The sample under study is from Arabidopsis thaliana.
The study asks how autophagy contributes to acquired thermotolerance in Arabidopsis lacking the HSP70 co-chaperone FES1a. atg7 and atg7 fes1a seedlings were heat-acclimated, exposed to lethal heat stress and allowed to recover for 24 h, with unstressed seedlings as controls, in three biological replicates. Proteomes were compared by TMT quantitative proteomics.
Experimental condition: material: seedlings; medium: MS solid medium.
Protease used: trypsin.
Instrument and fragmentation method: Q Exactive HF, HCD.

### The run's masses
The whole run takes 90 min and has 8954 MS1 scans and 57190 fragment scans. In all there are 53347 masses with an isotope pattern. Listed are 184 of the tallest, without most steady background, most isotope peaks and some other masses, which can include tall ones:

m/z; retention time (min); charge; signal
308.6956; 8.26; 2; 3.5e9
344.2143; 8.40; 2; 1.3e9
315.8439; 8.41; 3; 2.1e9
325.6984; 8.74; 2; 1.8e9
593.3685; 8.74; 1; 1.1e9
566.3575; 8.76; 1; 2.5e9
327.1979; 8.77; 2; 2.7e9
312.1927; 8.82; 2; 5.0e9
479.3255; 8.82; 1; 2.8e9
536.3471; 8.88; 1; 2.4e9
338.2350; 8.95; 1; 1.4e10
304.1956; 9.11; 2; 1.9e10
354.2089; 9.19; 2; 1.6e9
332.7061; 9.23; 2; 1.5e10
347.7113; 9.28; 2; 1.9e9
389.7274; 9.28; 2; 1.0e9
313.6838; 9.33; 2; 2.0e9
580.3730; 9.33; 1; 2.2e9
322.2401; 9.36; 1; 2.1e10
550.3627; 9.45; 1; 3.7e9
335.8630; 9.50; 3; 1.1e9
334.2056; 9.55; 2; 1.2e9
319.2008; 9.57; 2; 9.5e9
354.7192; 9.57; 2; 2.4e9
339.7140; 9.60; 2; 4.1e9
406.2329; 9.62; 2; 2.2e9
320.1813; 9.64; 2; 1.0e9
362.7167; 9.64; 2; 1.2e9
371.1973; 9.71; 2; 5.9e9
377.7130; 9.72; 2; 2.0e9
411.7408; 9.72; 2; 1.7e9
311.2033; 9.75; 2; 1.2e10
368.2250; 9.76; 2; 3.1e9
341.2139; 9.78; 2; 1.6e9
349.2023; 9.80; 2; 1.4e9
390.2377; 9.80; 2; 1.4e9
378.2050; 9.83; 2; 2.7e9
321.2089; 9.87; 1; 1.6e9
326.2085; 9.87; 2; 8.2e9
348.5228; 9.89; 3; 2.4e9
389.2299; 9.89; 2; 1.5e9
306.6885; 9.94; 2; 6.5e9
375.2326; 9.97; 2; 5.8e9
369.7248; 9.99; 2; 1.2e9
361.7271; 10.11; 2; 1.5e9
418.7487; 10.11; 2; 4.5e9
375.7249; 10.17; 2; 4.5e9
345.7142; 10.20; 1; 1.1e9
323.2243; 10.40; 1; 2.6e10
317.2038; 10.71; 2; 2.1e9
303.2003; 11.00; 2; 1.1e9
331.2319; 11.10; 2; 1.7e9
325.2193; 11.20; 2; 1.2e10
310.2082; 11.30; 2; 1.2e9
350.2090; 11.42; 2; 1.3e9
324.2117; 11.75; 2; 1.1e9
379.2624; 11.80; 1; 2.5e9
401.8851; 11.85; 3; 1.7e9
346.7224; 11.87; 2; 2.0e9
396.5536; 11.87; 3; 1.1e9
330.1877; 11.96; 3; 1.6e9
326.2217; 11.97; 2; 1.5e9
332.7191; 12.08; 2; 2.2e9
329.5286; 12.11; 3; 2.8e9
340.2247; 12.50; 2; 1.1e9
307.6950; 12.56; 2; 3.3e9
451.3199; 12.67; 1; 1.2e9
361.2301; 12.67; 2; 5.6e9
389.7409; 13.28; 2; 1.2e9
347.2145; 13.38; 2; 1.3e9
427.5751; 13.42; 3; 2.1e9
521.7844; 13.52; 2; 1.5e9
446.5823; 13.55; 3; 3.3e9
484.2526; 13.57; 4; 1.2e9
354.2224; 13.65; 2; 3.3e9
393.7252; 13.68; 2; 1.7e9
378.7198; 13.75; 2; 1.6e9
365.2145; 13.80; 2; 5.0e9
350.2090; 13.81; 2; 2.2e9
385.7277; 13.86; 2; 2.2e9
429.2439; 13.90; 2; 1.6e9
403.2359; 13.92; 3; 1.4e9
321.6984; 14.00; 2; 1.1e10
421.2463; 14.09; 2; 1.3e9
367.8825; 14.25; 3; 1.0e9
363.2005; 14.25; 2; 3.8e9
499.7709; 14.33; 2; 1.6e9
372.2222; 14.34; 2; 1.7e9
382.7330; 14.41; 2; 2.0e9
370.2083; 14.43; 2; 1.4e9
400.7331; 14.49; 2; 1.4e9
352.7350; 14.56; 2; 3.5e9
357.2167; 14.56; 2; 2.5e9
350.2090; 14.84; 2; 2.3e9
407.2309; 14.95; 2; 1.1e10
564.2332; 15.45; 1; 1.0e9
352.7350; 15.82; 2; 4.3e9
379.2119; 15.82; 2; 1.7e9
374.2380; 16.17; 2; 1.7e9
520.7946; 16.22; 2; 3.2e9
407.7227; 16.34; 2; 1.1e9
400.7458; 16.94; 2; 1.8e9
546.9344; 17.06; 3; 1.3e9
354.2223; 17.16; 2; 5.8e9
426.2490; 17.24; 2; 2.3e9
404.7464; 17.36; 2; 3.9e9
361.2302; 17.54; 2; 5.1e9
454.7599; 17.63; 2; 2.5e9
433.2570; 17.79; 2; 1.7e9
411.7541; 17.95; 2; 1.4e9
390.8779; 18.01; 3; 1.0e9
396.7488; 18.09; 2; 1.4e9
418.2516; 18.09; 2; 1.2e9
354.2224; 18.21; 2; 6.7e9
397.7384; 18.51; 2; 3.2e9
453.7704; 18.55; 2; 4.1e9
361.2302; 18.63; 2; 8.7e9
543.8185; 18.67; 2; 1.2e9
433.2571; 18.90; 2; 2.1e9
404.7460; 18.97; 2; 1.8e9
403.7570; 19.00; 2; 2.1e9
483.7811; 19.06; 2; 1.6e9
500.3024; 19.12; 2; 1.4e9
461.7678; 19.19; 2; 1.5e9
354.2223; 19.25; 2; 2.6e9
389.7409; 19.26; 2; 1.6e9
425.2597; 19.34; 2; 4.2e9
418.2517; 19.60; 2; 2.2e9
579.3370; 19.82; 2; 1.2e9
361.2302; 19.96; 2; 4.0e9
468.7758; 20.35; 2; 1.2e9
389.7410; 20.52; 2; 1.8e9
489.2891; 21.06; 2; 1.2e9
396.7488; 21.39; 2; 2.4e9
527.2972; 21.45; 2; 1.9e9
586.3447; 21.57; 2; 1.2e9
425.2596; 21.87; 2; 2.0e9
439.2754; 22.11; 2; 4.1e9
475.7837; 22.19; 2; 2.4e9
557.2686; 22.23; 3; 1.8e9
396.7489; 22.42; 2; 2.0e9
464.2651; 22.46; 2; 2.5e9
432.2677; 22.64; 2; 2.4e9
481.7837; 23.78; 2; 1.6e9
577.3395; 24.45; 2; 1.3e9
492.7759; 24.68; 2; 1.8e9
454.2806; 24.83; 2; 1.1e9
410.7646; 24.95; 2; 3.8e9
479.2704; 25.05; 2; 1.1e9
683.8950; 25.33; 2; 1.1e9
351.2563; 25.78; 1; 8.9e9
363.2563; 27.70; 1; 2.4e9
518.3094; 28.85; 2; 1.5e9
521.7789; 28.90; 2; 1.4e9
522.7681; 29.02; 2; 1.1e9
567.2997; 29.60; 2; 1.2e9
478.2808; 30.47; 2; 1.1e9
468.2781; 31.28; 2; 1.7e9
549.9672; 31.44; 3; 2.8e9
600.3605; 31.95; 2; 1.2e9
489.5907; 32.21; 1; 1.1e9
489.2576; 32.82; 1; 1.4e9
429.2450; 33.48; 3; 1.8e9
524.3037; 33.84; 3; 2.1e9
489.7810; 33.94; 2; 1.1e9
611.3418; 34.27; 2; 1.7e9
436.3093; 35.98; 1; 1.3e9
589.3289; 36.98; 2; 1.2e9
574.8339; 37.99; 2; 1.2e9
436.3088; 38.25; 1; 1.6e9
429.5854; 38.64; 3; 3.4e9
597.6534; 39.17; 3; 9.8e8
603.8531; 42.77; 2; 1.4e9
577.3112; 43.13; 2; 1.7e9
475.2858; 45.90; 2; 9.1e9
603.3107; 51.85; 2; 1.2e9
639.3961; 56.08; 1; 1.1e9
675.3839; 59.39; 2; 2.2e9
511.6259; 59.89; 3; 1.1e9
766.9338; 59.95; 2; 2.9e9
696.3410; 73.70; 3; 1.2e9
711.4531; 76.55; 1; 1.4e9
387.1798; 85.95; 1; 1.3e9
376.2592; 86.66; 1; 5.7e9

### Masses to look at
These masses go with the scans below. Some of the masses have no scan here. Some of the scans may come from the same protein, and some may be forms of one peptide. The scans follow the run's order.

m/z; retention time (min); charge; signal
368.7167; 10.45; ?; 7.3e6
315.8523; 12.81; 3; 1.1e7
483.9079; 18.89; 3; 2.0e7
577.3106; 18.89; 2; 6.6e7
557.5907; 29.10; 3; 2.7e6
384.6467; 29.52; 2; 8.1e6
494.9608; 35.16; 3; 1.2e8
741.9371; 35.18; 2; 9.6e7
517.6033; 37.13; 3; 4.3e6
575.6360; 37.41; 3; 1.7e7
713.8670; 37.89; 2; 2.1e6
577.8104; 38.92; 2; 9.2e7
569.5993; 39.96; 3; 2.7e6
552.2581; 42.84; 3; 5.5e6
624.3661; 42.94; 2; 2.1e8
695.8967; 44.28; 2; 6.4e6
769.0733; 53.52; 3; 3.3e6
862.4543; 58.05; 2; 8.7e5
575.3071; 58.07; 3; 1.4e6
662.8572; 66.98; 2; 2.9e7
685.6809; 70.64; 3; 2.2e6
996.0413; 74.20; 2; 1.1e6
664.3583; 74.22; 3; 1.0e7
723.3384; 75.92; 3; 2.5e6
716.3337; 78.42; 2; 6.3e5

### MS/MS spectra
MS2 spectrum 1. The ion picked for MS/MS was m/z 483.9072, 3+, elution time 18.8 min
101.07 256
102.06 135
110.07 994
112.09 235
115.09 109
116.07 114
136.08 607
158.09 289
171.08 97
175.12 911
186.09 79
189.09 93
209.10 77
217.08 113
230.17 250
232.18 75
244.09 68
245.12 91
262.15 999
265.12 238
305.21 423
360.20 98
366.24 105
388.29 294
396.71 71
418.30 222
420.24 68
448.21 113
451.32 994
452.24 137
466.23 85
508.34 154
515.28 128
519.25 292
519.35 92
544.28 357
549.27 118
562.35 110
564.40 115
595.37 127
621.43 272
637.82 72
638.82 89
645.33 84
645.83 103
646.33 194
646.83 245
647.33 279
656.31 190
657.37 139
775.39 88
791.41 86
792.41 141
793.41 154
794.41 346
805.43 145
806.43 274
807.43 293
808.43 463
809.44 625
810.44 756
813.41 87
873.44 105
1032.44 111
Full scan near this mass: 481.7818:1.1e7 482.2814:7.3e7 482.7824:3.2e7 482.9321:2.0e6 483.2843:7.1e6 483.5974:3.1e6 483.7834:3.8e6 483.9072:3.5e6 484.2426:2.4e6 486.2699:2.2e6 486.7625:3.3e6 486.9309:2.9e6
Fragment ions:
175.12,y1
262.15,y2
448.21,y4
519.25,y5
656.31,y6
418.30,b1
519.35,b2
794.41,b4
466.23,b5^2
158.09,y1-17
245.12,y2-17
110.07,immonium H
112.09,immonium R-17
305.21,tag ion
Peptide: [TMTpro]-ITC[Carbamidomethyl]DHAADSR
Confidence: 99%
Could also be: -

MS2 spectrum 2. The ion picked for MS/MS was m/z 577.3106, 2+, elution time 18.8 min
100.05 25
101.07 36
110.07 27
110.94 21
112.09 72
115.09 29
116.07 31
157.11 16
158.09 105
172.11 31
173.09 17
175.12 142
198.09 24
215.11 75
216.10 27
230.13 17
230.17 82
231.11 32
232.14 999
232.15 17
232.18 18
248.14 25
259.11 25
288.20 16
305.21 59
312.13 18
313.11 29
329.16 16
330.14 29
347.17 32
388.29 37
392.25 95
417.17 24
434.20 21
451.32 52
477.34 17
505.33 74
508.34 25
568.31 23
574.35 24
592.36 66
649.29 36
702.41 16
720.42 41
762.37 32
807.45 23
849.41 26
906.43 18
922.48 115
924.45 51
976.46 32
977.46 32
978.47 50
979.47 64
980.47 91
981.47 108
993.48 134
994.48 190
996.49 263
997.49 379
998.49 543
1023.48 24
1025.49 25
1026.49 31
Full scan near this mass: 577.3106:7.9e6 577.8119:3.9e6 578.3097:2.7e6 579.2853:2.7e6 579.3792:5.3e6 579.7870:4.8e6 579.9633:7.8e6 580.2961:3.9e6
Fragment ions:
175.12,y1
232.14,y2
347.17,y3
434.20,y4
649.29,y6
762.37,y7
392.25,b1
505.33,b2
592.36,b3
720.42,b4
807.45,b5
922.48,b6
157.11,y1-18
158.09,y1-17
215.11,y2-17
329.16,y3-18
330.14,y3-17
417.17,y4-17
574.35,b3-18
702.41,b4-18
477.34,a2
568.31,p-18^2
198.09,int. SQ-18
216.10,int. SQ
101.07,immonium Q
112.09,immonium R-17
305.21,tag ion
Peptide: [TMTpro]-SLSQSDGR
Confidence: 99%
Could also be: -

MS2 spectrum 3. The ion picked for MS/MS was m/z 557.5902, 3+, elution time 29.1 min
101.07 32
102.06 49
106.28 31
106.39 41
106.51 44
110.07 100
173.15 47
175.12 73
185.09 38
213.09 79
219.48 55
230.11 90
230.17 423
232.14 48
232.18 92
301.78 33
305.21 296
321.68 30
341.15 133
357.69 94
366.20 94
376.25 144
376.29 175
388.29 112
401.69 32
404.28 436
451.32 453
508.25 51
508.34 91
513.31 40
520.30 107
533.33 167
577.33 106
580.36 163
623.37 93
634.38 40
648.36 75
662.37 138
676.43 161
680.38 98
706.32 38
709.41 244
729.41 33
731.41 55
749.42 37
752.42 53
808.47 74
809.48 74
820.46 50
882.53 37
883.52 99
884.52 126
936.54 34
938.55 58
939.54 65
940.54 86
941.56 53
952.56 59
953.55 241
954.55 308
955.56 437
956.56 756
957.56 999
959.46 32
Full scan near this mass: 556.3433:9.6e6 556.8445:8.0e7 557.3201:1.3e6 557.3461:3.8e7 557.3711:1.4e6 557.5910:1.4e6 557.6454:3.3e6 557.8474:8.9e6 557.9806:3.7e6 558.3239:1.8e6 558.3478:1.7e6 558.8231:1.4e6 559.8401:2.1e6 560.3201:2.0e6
Fragment ions:
175.12,y1
508.25,y4
376.25,b1
513.31,b2
321.68,b3^2
401.69,b4^2
706.32,y6-64
102.06,immonium E
110.07,immonium H
305.21,tag ion
Peptide: [TMTpro]-AHEC[Carbamidomethyl]VM[Oxidation]DGFER
Confidence: 90%
Could also be: -

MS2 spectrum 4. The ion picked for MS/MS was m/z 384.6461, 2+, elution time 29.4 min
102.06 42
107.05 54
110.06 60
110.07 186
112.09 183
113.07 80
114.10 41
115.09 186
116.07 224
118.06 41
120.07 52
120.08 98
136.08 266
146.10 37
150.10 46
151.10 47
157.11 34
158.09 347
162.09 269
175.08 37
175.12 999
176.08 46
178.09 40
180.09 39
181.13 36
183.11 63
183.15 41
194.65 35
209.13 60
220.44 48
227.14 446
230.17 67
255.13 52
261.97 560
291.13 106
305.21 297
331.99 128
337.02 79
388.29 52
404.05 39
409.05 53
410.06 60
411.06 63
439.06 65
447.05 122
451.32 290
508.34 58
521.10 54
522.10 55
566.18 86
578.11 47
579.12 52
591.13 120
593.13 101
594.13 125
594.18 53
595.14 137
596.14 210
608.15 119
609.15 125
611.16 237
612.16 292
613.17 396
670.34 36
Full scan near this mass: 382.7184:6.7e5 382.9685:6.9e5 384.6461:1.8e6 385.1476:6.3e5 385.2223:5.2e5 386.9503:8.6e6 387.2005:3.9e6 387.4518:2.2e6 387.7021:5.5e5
Fragment ions: no assignments
Peptide: no confident match

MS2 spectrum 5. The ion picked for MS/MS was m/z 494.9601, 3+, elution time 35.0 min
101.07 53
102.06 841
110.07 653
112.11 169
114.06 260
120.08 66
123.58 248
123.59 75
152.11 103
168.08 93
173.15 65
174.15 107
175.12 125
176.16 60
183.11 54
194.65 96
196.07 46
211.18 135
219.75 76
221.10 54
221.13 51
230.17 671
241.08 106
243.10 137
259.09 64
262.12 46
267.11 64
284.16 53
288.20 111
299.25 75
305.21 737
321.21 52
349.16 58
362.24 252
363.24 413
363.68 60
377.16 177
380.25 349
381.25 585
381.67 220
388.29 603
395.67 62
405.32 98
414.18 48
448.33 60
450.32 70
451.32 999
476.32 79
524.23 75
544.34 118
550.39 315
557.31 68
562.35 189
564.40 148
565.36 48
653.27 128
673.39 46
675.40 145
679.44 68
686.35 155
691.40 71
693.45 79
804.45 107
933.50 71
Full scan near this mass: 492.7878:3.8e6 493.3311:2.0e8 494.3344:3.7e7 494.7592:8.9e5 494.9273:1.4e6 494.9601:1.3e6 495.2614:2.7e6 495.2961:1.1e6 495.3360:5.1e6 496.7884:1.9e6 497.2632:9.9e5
Fragment ions:
451.32,y1
550.39,y2
679.44,y3
114.06,b1
243.10,b2
675.40,b3
804.45,b4
933.50,b5
102.06,immonium E
305.21,tag ion
Peptide: [Acetyl]-AEK[TMTpro]EEVK[TMTpro]
Confidence: 99%
Could also be: -

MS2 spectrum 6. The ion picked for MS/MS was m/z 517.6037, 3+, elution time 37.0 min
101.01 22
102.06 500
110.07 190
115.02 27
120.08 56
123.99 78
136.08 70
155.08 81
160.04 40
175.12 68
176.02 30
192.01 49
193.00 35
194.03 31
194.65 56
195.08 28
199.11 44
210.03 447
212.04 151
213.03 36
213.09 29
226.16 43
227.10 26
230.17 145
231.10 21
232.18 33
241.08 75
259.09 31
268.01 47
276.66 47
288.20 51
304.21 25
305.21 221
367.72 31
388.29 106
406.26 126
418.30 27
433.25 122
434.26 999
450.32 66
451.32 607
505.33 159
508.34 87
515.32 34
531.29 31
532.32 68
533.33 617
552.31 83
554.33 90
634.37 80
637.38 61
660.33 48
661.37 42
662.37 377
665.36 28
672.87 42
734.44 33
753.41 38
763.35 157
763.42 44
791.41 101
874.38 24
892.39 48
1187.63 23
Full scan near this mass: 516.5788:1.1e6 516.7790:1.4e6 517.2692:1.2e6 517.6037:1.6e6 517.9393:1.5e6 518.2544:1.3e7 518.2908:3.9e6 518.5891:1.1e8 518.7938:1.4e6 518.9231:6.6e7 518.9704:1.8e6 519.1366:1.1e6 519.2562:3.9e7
Fragment ions:
175.12,y1
288.20,y2
531.29,y4
660.33,y5
418.30,b1
533.33,b2
753.41,b4
515.32,b2-18
505.33,a2
102.06,immonium E
110.07,immonium H
136.08,immonium Y
305.21,tag ion
Peptide: [TMTpro]-IDYGHENEIR via the M+1 peak
Confidence: 99%
Could also be: -

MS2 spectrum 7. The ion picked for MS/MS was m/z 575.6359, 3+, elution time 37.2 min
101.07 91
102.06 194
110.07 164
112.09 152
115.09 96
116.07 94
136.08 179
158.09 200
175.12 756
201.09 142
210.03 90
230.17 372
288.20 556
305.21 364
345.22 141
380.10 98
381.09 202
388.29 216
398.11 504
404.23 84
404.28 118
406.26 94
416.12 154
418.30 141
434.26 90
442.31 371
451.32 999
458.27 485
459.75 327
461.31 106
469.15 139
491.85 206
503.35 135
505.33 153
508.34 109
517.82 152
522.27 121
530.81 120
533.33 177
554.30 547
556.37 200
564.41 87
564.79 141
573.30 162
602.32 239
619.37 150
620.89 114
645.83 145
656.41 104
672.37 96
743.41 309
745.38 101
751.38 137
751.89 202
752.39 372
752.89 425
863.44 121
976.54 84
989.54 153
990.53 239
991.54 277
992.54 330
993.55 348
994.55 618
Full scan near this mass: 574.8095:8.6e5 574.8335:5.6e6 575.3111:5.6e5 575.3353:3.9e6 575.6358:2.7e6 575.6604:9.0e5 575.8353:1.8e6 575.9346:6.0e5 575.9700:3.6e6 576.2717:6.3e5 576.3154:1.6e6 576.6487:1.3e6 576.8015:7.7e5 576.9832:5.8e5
Fragment ions:
175.12,y1
288.20,y2
522.27,y4
418.30,b1
533.33,b2
459.75,b5^2
989.54,b6
602.32,b8^2
645.83,b9^2
158.09,y1-17
458.27,y4-64
573.30,y5-64
743.41,y7-64
505.33,a2
554.30,p-64^3
112.09,immonium R-17
305.21,tag ion
Peptide: [TMTpro]-IDRNDAVDSM[Oxidation]LR
Confidence: 99%
Could also be: -

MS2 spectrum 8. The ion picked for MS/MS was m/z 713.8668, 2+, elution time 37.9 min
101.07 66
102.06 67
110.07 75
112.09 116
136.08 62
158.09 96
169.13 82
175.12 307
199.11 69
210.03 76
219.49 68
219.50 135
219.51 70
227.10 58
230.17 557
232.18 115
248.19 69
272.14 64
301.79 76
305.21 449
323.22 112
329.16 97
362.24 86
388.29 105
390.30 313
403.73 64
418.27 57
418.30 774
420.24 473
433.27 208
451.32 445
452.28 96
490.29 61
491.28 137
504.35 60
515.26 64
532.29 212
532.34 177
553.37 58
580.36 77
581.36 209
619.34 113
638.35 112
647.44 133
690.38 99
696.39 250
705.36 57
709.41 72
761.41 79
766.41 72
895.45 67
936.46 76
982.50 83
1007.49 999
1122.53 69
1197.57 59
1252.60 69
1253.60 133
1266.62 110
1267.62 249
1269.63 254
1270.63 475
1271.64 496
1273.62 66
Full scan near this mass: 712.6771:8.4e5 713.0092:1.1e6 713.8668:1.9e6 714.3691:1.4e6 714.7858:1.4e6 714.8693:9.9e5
Fragment ions:
175.12,y1
532.29,y5
936.46,y8
1007.49,y9
420.24,b1
491.28,b2
638.35,b3
766.41,b4
895.45,b5
982.50,b6
1252.60,b9
158.09,y1-17
272.14,y2-17
329.16,y3-17
515.26,y5-17
705.36,p-17^2
101.07,immonium Q
102.06,immonium E
112.09,immonium R-17
305.21,tag ion
Peptide: [TMTpro]-N[Deamidated]AFQESVGNR
Confidence: 99%
Could also be: -

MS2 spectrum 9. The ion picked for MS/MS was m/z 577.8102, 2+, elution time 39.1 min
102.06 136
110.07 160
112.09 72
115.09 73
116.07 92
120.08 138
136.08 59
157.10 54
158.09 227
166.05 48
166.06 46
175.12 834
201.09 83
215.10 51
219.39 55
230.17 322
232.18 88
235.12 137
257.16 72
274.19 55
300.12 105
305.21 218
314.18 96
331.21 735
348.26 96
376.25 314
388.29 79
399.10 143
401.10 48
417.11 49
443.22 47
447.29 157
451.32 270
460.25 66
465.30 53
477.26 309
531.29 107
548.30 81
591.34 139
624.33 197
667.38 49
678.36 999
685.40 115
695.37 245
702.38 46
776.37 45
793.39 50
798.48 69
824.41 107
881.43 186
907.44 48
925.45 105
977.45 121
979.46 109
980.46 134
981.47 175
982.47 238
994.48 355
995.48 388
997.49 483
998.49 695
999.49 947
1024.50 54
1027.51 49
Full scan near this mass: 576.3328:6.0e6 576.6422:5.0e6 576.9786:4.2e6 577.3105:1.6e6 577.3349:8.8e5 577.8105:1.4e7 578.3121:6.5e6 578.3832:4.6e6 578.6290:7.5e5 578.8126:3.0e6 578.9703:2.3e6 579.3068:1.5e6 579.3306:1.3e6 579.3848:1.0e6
Fragment ions:
175.12,y1
274.19,y2
331.21,y3
460.25,y4
531.29,y5
678.36,y6
793.39,y7
477.26,b2
624.33,b3
695.37,b4
824.41,b5
881.43,b6
158.09,y1-17
257.16,y2-17
314.18,y3-17
443.22,y4-17
667.38,a4
102.06,immonium E
112.09,immonium R-17
120.08,immonium F
305.21,tag ion
Peptide: [TMTpro]-GDFAEGVR
Confidence: 99%
Could also be: -

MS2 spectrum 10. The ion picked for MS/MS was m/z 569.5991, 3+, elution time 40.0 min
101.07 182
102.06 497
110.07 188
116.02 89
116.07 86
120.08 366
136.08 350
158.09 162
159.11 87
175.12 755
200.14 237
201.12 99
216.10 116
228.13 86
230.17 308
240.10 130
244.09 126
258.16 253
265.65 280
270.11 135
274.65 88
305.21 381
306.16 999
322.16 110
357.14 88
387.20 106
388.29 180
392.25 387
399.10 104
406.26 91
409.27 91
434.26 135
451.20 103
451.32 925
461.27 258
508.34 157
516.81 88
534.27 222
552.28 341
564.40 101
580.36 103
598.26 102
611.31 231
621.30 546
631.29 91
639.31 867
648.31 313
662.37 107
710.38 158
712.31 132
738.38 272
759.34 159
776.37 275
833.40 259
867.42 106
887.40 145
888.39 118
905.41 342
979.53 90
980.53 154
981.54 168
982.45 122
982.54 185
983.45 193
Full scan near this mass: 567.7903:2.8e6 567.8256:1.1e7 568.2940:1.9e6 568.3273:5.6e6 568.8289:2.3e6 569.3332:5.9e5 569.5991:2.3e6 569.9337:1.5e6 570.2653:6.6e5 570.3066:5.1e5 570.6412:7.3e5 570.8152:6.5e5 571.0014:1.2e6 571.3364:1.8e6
Fragment ions:
175.12,y1
322.16,y2
451.20,y3
598.26,y4
712.31,y5
392.25,b1
552.28,b2
639.31,b3
738.38,b4
867.42,b5
158.09,y1-17
258.16,y2-64
387.20,y3-64
648.31,y5-64
776.37,y6-64
905.41,y7-64
534.27,b2-18
621.30,b3-18
611.31,a3
710.38,a4
101.07,immonium Q
102.06,immonium E
120.08,immonium F
305.21,tag ion
Peptide: [TMTpro]-SC[Carbamidomethyl]SVEQNFEM[Oxidation]R
Confidence: 99%
Could also be: -

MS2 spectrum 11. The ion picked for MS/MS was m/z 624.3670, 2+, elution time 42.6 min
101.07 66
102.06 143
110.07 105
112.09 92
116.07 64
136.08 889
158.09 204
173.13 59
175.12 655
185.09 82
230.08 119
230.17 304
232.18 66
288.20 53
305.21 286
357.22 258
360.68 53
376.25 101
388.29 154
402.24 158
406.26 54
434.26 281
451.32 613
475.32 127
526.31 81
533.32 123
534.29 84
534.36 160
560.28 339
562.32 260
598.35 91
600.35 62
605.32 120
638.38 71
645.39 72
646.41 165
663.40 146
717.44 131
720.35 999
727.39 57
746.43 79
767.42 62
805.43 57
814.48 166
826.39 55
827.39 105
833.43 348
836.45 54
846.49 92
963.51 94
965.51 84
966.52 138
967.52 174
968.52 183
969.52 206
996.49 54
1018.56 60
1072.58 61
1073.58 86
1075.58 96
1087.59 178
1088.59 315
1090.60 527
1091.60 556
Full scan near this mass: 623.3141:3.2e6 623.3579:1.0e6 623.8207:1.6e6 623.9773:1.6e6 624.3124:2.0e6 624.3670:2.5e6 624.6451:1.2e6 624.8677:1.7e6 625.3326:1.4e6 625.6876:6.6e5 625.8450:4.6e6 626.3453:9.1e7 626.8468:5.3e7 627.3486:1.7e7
Fragment ions:
175.12,y1
402.24,y3
814.48,y7
434.26,b1
533.32,b2
646.41,b3
717.44,b4
846.49,b5
158.09,y1-17
406.26,a1
101.07,immonium Q
102.06,immonium E
112.09,immonium R-17
305.21,tag ion
Peptide: [TMTpro]-EVLAEQVR
Confidence: 99%
Could also be: -

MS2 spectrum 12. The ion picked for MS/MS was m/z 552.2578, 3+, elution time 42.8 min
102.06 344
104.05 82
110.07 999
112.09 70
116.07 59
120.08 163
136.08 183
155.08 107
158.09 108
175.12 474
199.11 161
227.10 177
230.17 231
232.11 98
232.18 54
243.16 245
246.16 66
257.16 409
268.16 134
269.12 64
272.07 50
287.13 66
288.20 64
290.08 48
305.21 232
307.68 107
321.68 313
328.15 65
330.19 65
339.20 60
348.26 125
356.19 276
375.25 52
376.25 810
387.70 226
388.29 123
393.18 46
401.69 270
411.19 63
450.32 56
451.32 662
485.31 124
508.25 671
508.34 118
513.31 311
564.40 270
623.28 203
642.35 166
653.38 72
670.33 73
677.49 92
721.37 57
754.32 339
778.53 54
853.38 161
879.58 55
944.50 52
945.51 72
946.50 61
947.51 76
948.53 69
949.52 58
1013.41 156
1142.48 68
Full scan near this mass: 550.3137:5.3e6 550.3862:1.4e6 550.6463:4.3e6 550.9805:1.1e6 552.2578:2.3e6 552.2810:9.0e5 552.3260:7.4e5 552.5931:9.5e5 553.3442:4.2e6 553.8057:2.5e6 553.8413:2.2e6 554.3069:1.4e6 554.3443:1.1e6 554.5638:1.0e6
Compared with scan 3, this peptide measures about 16.00 Da lighter. The peaks in common include that scan's b1, b2, b3^2, b4^2, y1 and y4.
Fragment ions:
175.12,y1
508.25,y4
623.28,y5
754.32,y6
853.38,y7
1013.41,y8
376.25,b1
513.31,b2
257.16,b2^2
642.35,b3
321.68,b3^2
401.69,b4^2
158.09,y1-17
287.13,y2-17
348.26,a1
485.31,a2
272.07,int. EC[Carbamidomethyl]-18
290.08,int. EC[Carbamidomethyl]
102.06,immonium E
104.05,immonium M
110.07,immonium H
112.09,immonium R-17
120.08,immonium F
305.21,tag ion
Peptide: [TMTpro]-AHEC[Carbamidomethyl]VMDGFER
Confidence: 99%
Could also be: -

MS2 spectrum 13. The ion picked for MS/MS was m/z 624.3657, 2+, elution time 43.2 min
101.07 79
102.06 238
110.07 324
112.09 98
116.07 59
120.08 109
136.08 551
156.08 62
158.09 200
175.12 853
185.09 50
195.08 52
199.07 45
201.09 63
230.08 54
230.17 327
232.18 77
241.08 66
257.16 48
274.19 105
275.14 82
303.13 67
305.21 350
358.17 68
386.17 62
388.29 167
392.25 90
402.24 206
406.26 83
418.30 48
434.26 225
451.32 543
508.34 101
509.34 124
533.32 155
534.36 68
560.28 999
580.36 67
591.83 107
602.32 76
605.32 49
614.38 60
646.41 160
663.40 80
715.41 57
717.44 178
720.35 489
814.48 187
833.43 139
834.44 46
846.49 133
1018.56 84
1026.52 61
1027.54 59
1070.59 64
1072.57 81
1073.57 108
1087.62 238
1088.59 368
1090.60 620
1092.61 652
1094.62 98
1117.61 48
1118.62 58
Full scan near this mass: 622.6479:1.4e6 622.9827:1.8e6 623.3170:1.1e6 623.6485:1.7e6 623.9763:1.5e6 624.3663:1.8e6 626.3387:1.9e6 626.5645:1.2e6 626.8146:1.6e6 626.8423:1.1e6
Same precursor as scan 11. Recurring here: scan 11's b1, b2, b3, b4, b5, y1, y3 and y7.
Fragment ions:
175.12,y1
274.19,y2
402.24,y3
602.32,y5
715.41,y6
814.48,y7
434.26,b1
533.32,b2
646.41,b3
717.44,b4
846.49,b5
158.09,y1-17
257.16,y2-17
406.26,a1
101.07,immonium Q
102.06,immonium E
112.09,immonium R-17
305.21,tag ion
Peptide: [TMTpro]-EVLAEQVR
Confidence: 99%
Could also be: -

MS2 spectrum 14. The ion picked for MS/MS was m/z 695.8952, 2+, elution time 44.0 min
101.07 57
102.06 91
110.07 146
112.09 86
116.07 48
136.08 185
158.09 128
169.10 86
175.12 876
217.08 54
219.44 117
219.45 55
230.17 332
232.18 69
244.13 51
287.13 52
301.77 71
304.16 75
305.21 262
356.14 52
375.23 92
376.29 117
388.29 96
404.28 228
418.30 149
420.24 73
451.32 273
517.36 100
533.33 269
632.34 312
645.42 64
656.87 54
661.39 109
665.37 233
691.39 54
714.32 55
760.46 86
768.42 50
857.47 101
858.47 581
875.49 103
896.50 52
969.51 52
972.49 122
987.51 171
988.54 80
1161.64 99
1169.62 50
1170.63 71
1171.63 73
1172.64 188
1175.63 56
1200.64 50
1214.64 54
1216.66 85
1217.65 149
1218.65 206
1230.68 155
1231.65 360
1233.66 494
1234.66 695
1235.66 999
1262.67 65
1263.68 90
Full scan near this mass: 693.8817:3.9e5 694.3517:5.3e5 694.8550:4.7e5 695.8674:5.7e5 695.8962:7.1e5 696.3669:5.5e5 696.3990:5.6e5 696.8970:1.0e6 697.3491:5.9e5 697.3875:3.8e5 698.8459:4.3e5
Fragment ions:
175.12,y1
304.16,y2
858.47,y8
987.51,y9
404.28,b1
533.33,b2
1216.66,b9
158.09,y1-17
287.13,y2-17
857.47,b6-18
376.29,a1
102.06,immonium E
112.09,immonium R-17
305.21,tag ion
Peptide: [TMTpro]-VEPASSIVER
Confidence: 99%
Could also be: -

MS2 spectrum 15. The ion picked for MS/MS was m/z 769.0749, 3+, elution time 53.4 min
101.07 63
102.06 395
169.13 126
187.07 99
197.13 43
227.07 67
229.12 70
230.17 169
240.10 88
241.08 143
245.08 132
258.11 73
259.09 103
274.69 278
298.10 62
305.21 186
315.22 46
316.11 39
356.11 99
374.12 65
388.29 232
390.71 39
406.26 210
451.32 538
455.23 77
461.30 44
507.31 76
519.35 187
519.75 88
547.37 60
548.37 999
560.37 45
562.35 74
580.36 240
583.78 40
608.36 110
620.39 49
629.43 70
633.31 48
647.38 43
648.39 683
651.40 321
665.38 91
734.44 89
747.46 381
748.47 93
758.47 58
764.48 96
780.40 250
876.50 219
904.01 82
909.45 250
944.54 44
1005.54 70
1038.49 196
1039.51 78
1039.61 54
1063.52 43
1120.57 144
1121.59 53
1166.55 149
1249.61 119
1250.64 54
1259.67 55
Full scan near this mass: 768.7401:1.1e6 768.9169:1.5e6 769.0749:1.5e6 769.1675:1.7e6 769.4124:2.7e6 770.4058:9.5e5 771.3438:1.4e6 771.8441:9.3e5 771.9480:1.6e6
Fragment ions:
451.32,y1
580.36,y2
651.40,y3
764.48,y4
406.26,b1
507.31,b2
608.36,b3
665.38,b4
780.40,b5
909.45,b6
1038.49,b7
1166.55,b8
562.35,y2-18
747.46,y4-17
356.11,int. DEE-18
374.12,int. DEE
101.07,immonium Q
102.06,immonium E
305.21,tag ion
Peptide: [TMTpro]-TTTGDEEQVSSTLAEK[TMTpro] via the M+1 peak
Confidence: 99%
Could also be: -

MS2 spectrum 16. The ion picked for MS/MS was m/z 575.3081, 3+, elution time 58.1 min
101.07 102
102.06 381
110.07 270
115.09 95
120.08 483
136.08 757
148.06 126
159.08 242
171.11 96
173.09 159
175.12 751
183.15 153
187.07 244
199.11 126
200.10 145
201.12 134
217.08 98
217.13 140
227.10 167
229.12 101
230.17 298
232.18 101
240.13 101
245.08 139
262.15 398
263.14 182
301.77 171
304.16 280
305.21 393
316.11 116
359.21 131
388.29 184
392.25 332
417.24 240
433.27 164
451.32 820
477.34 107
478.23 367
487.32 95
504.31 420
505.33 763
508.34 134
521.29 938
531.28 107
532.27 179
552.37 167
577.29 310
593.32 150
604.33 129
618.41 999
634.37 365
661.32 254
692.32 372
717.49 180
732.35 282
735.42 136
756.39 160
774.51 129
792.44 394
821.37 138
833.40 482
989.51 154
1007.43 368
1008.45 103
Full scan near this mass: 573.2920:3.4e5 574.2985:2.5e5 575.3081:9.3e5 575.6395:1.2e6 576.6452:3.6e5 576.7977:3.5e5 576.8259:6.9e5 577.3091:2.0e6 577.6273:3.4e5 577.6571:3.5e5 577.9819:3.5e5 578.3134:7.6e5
Fragment ions:
175.12,y1
262.15,y2
478.23,y4
577.29,y5
692.32,y6
821.37,y7
1007.43,y9
392.25,b1
505.33,b2
618.41,b3
717.49,b4
774.51,b5
487.32,b2-18
477.34,a2
316.11,int. GEE
102.06,immonium E
305.21,tag ion
Peptide: [TMTpro]-SLLVGEEDVSESR
Confidence: 99%
Could also be: -

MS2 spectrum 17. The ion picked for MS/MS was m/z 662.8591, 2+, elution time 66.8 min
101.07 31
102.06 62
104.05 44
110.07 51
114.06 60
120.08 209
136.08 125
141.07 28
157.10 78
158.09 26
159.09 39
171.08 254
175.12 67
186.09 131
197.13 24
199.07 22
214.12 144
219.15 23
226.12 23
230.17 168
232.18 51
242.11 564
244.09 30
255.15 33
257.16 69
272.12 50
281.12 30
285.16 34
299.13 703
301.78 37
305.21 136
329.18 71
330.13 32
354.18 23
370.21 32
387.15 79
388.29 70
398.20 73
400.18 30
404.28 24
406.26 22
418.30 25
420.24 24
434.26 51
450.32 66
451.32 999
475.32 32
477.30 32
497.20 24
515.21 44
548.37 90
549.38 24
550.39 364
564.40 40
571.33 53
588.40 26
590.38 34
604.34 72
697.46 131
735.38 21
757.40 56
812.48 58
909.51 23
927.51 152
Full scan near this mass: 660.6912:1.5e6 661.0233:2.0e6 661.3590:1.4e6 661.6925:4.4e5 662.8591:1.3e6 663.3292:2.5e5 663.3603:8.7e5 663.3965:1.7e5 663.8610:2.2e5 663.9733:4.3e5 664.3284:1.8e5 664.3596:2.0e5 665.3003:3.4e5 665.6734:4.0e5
Fragment ions:
451.32,y1
550.39,y2
697.46,y3
812.48,y4
927.51,y5
114.06,b1
171.08,b2
242.11,b3
299.13,b4
398.20,b5
909.51,y5-18
281.12,b4-18
214.12,a3
370.21,a5
157.10,int. GV
186.09,int. GAG
272.12,int. GVD
285.16,int. GAGV
330.13,int. VDD
387.15,int. GVDD
120.08,immonium F
305.21,tag ion
Peptide: [Acetyl]-AGAGVDDFVK[TMTpro]
Confidence: 99%
Could also be: -

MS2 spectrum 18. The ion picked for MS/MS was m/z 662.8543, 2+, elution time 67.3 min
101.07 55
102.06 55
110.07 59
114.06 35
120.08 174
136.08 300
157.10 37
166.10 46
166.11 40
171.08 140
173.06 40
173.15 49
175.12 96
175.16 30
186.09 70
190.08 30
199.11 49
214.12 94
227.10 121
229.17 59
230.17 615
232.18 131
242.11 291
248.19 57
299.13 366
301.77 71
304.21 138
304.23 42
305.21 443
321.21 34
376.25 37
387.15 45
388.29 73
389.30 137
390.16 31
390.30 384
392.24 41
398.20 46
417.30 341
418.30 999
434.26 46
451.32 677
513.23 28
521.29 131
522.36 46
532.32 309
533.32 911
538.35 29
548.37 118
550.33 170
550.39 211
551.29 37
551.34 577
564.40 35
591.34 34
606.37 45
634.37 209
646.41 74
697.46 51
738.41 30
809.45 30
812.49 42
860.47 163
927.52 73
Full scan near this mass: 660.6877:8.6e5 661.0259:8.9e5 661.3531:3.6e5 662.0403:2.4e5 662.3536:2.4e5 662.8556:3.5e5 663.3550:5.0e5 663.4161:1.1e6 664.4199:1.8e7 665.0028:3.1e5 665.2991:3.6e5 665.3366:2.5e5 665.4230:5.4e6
Same precursor as scan 17. Shared peaks include scan 17's b3, b4, b5, y1, y2, y3, y4 and y5.
Fragment ions:
451.32,y1
550.39,y2
697.46,y3
812.49,y4
927.52,y5
114.06,b1
171.08,b2
242.11,b3
299.13,b4
398.20,b5
513.23,b6
214.12,a3
186.09,int. GAG
387.15,int. GVDD
120.08,immonium F
305.21,tag ion
Peptide: [Acetyl]-AGAGVDDFVK[TMTpro]
Confidence: 99%
Could also be: -

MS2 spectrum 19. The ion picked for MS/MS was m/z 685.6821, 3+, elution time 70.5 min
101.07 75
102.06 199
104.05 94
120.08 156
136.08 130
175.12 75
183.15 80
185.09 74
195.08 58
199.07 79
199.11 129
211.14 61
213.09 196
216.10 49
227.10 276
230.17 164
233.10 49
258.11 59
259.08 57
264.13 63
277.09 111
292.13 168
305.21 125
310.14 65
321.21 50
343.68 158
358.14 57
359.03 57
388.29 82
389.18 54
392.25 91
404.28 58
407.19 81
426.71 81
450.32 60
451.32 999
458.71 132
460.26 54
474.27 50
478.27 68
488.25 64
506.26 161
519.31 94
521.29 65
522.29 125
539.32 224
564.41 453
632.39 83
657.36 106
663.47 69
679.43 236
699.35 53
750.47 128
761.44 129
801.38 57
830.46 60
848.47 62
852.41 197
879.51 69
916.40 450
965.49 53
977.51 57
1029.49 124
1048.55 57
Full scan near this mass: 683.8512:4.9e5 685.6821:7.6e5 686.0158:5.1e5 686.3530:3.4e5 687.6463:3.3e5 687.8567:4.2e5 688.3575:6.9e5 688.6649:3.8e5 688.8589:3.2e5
Fragment ions:
451.32,y1
564.41,y2
679.43,y3
750.47,y4
879.51,y5
392.25,b1
539.32,b2
801.38,b4
916.40,b5
1029.49,b6
852.41,b5-64
965.49,b6-64
102.06,immonium E
104.05,immonium M
120.08,immonium F
305.21,tag ion
Peptide: [TMTpro]-SFM[Oxidation]DDLM[Oxidation]EADIK[TMTpro]
Confidence: 99%
Could also be: -
Likely interfering peptide: [TMTpro]-VDLESEASQEVLK[TMTpro], 3+, precursor 685.72. Ions: b2 519.31, b3 632.39, y3 663.47, b4 761.44, b5 848.47, b6 977.51, b7 1048.55

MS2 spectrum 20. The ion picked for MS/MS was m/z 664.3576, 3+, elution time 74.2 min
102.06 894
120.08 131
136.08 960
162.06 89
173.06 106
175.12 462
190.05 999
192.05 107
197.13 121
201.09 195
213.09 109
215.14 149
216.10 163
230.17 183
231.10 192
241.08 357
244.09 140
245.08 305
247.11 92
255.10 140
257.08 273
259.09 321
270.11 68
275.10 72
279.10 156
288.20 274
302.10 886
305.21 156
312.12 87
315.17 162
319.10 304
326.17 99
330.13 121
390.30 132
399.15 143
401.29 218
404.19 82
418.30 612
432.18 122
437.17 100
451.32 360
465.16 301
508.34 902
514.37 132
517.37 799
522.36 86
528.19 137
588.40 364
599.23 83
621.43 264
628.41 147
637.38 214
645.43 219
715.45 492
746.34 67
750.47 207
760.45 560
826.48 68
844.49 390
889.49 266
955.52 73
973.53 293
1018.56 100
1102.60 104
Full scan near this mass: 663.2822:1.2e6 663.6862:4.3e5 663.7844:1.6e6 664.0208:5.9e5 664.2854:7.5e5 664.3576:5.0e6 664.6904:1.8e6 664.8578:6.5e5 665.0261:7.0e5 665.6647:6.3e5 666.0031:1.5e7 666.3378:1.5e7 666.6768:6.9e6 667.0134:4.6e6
Fragment ions:
175.12,y1
288.20,y2
401.29,y3
514.37,y4
628.41,y5
715.45,y6
844.49,y7
973.53,y8
418.30,b1
517.37,b2
588.40,b3
645.43,b4
760.45,b5
889.49,b6
826.48,y7-18
955.52,y8-18
390.30,a1
244.09,int. AGD
302.10,int. GDE
315.17,int. SNL
102.06,immonium E
305.21,tag ion
Peptide: [TMTpro]-LVAGDEEEESNLLLR
Confidence: 99%
Could also be: -

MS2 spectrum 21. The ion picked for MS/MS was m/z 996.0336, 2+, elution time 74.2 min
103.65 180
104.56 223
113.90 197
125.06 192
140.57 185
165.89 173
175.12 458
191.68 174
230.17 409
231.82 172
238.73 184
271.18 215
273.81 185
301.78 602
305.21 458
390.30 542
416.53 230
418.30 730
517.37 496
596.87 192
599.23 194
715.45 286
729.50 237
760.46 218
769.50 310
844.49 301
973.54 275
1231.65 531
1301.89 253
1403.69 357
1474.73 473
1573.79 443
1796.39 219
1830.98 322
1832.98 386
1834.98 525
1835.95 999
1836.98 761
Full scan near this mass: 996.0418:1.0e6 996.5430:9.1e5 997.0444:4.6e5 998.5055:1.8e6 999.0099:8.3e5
Same neutral mass as scan 20, at another charge and at about the same time. The peaks in common include that scan's b1, b2, b5, y1, y6, y7 and y8.
Fragment ions:
175.12,y1
715.45,y6
844.49,y7
973.54,y8
1231.65,y10
1403.69,y12
1474.73,y13
1573.79,y14
418.30,b1
517.37,b2
760.46,b5
271.18,y2-17
390.30,a1
Peptide: [TMTpro]-LVAGDEEEESNLLLR
Confidence: 99%
Could also be: -

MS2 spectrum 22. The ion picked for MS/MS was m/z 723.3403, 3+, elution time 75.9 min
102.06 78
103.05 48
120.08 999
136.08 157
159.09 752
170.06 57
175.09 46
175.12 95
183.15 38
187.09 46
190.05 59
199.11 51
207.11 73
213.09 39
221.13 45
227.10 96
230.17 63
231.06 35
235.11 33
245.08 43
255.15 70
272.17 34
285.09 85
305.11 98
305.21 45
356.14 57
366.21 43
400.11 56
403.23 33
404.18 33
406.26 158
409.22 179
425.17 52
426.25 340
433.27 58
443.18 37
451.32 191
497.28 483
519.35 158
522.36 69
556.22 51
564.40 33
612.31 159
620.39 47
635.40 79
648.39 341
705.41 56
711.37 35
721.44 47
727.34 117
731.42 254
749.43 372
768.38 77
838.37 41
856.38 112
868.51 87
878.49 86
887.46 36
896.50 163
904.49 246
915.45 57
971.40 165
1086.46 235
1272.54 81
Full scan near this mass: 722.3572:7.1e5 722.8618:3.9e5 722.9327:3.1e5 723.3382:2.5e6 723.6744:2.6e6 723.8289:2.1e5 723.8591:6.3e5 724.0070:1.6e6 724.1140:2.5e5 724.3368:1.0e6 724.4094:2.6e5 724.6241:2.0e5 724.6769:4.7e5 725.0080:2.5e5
Fragment ions:
175.12,y1
272.17,y2
426.25,y4
497.28,y5
612.31,y6
727.34,y7
856.38,y8
971.40,y9
406.26,b1
519.35,b2
648.39,b3
749.43,b4
896.50,b5
255.15,y2-17
409.22,y4-17
838.37,y8-18
731.42,b4-18
878.49,b5-18
620.39,a3
721.44,a4
868.51,a5
231.06,int. DD
245.08,int. DE
102.06,immonium E
120.08,immonium F
159.09,immonium W
305.21,tag ion
Peptide: [TMTpro]-TLETFWDDEDDAPGPR
Confidence: 99%
Could also be: -

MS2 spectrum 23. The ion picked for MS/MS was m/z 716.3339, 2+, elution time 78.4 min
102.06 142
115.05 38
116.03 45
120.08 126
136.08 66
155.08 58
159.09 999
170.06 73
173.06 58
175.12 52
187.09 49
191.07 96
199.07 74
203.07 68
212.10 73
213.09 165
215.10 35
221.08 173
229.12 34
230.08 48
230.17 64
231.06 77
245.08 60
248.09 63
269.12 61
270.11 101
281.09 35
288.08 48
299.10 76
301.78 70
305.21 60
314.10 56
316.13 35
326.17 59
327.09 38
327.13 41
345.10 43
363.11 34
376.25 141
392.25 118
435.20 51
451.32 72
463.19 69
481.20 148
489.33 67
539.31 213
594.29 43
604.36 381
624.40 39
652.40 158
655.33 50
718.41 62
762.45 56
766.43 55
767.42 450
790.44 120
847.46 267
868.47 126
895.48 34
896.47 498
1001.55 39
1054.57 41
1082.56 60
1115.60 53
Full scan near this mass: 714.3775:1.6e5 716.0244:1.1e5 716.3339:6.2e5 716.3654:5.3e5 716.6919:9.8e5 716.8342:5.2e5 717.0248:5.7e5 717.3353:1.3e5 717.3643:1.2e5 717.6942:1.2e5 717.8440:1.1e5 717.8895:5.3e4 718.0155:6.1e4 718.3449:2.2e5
Fragment ions:
221.08,y2
392.25,b1
539.31,b2
652.40,b3
767.42,b4
896.47,b5
116.03,y1-18
203.07,y2-18
624.40,a3
868.47,a5
229.12,int. LD
245.08,int. DE
316.13,int. EW
102.06,immonium E
120.08,immonium F
159.09,immonium W
305.21,tag ion
Peptide: [TMTpro]-SFLDEWESD
Confidence: 99%
Could also be: -

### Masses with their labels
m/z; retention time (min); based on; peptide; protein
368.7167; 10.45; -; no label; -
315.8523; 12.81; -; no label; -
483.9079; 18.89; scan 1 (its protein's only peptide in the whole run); [TMTpro]-ITC[Carbamidomethyl]DHAADSR; EXPA11 (rests on one peptide)
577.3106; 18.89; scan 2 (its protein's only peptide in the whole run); [TMTpro]-SLSQSDGR; RPN2 (rests on one peptide)
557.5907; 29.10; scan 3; [TMTpro]-AHEC[Carbamidomethyl]VM[Oxidation]DGFER; BSL1 (or a close relative)
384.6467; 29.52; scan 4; no label; -
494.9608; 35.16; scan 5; [Acetyl]-AEK[TMTpro]EEVK[TMTpro]; GSTU5
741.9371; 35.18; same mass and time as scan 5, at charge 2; [Acetyl]-AEK[TMTpro]EEVK[TMTpro]; GSTU5
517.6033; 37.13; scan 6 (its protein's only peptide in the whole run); [TMTpro]-IDYGHENEIR via the M+1 peak; Vacuolar protein sorting-associated protein 62 (A0A654F1S3) (rests on one peptide)
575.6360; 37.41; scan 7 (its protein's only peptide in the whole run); [TMTpro]-IDRNDAVDSM[Oxidation]LR; hypothetical protein (A0A7G2EEC1) (rests on one peptide)
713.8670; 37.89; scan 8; [TMTpro]-N[Deamidated]AFQESVGNR; FAP1
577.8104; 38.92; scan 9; [TMTpro]-GDFAEGVR; At4g13360
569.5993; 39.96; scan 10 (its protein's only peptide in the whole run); [TMTpro]-SC[Carbamidomethyl]SVEQNFEM[Oxidation]R; PYR1 (rests on one peptide)
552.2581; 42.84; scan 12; [TMTpro]-AHEC[Carbamidomethyl]VMDGFER; BSL1 (or a close relative)
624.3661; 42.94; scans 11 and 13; [TMTpro]-EVLAEQVR; GSTU5
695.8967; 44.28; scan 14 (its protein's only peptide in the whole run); [TMTpro]-VEPASSIVER; GLU2 (rests on one peptide)
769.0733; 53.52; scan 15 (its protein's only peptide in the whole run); [TMTpro]-TTTGDEEQVSSTLAEK[TMTpro] via the M+1 peak; GLU2 (rests on one peptide)
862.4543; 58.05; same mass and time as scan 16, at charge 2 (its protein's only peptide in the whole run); [TMTpro]-SLLVGEEDVSESR; Alpha/beta-Hydrolases superfamily protein (A0A1I9LMU3) (rests on one peptide)
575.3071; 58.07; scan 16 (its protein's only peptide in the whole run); [TMTpro]-SLLVGEEDVSESR; Alpha/beta-Hydrolases superfamily protein (A0A1I9LMU3) (rests on one peptide)
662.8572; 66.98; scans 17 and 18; [Acetyl]-AGAGVDDFVK[TMTpro]; At4g13360
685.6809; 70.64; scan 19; [TMTpro]-SFM[Oxidation]DDLM[Oxidation]EADIK[TMTpro]; FAP1
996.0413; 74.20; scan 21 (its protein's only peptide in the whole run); [TMTpro]-LVAGDEEEESNLLLR; Non-lysosomal glucosylceramidase (A0A5S9XRL0) (rests on one peptide)
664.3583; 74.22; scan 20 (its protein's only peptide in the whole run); [TMTpro]-LVAGDEEEESNLLLR; Non-lysosomal glucosylceramidase (A0A5S9XRL0) (rests on one peptide)
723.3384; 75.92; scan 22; [TMTpro]-TLETFWDDEDDAPGPR; BSL1
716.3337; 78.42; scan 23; [TMTpro]-SFLDEWESD; At4g13360

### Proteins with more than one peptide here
- Scans 3, 12 and 22: 2 peptides of Serine/threonine-protein phosphatase BSL1 (BSL1, Q8L7U5). These scans cover residues 15-30 and 781-791 of its 881 residues. 1 of the peptides could also come from a close relative.
- Scans 5, 11 and 13: 2 peptides of Glutathione S-transferase U5 (GSTU5, P46421). These scans cover residues 2-8 and 124-131 of its 224 residues.
- Scans 8 and 19: 2 peptides of Fatty-acid-binding protein 1 (FAP1, Q9M1X2). These scans cover residues 148-159 and 178-187 of its 279 residues.
- Scans 9, 17, 18 and 23: 3 peptides of 3-hydroxyisobutyryl-CoA hydrolase-like protein 3, mitochondrial (At4g13360, Q9T0K7). These scans cover residues 42-51, 83-91 and 373-380 of its 421 residues.
- Scans 14 and 15: 2 peptides of Ferredoxin-dependent glutamate synthase 2, chloroplastic (GLU2, Q9T0P4). These scans cover residues 963-972 and 1614-1629 of its 1629 residues.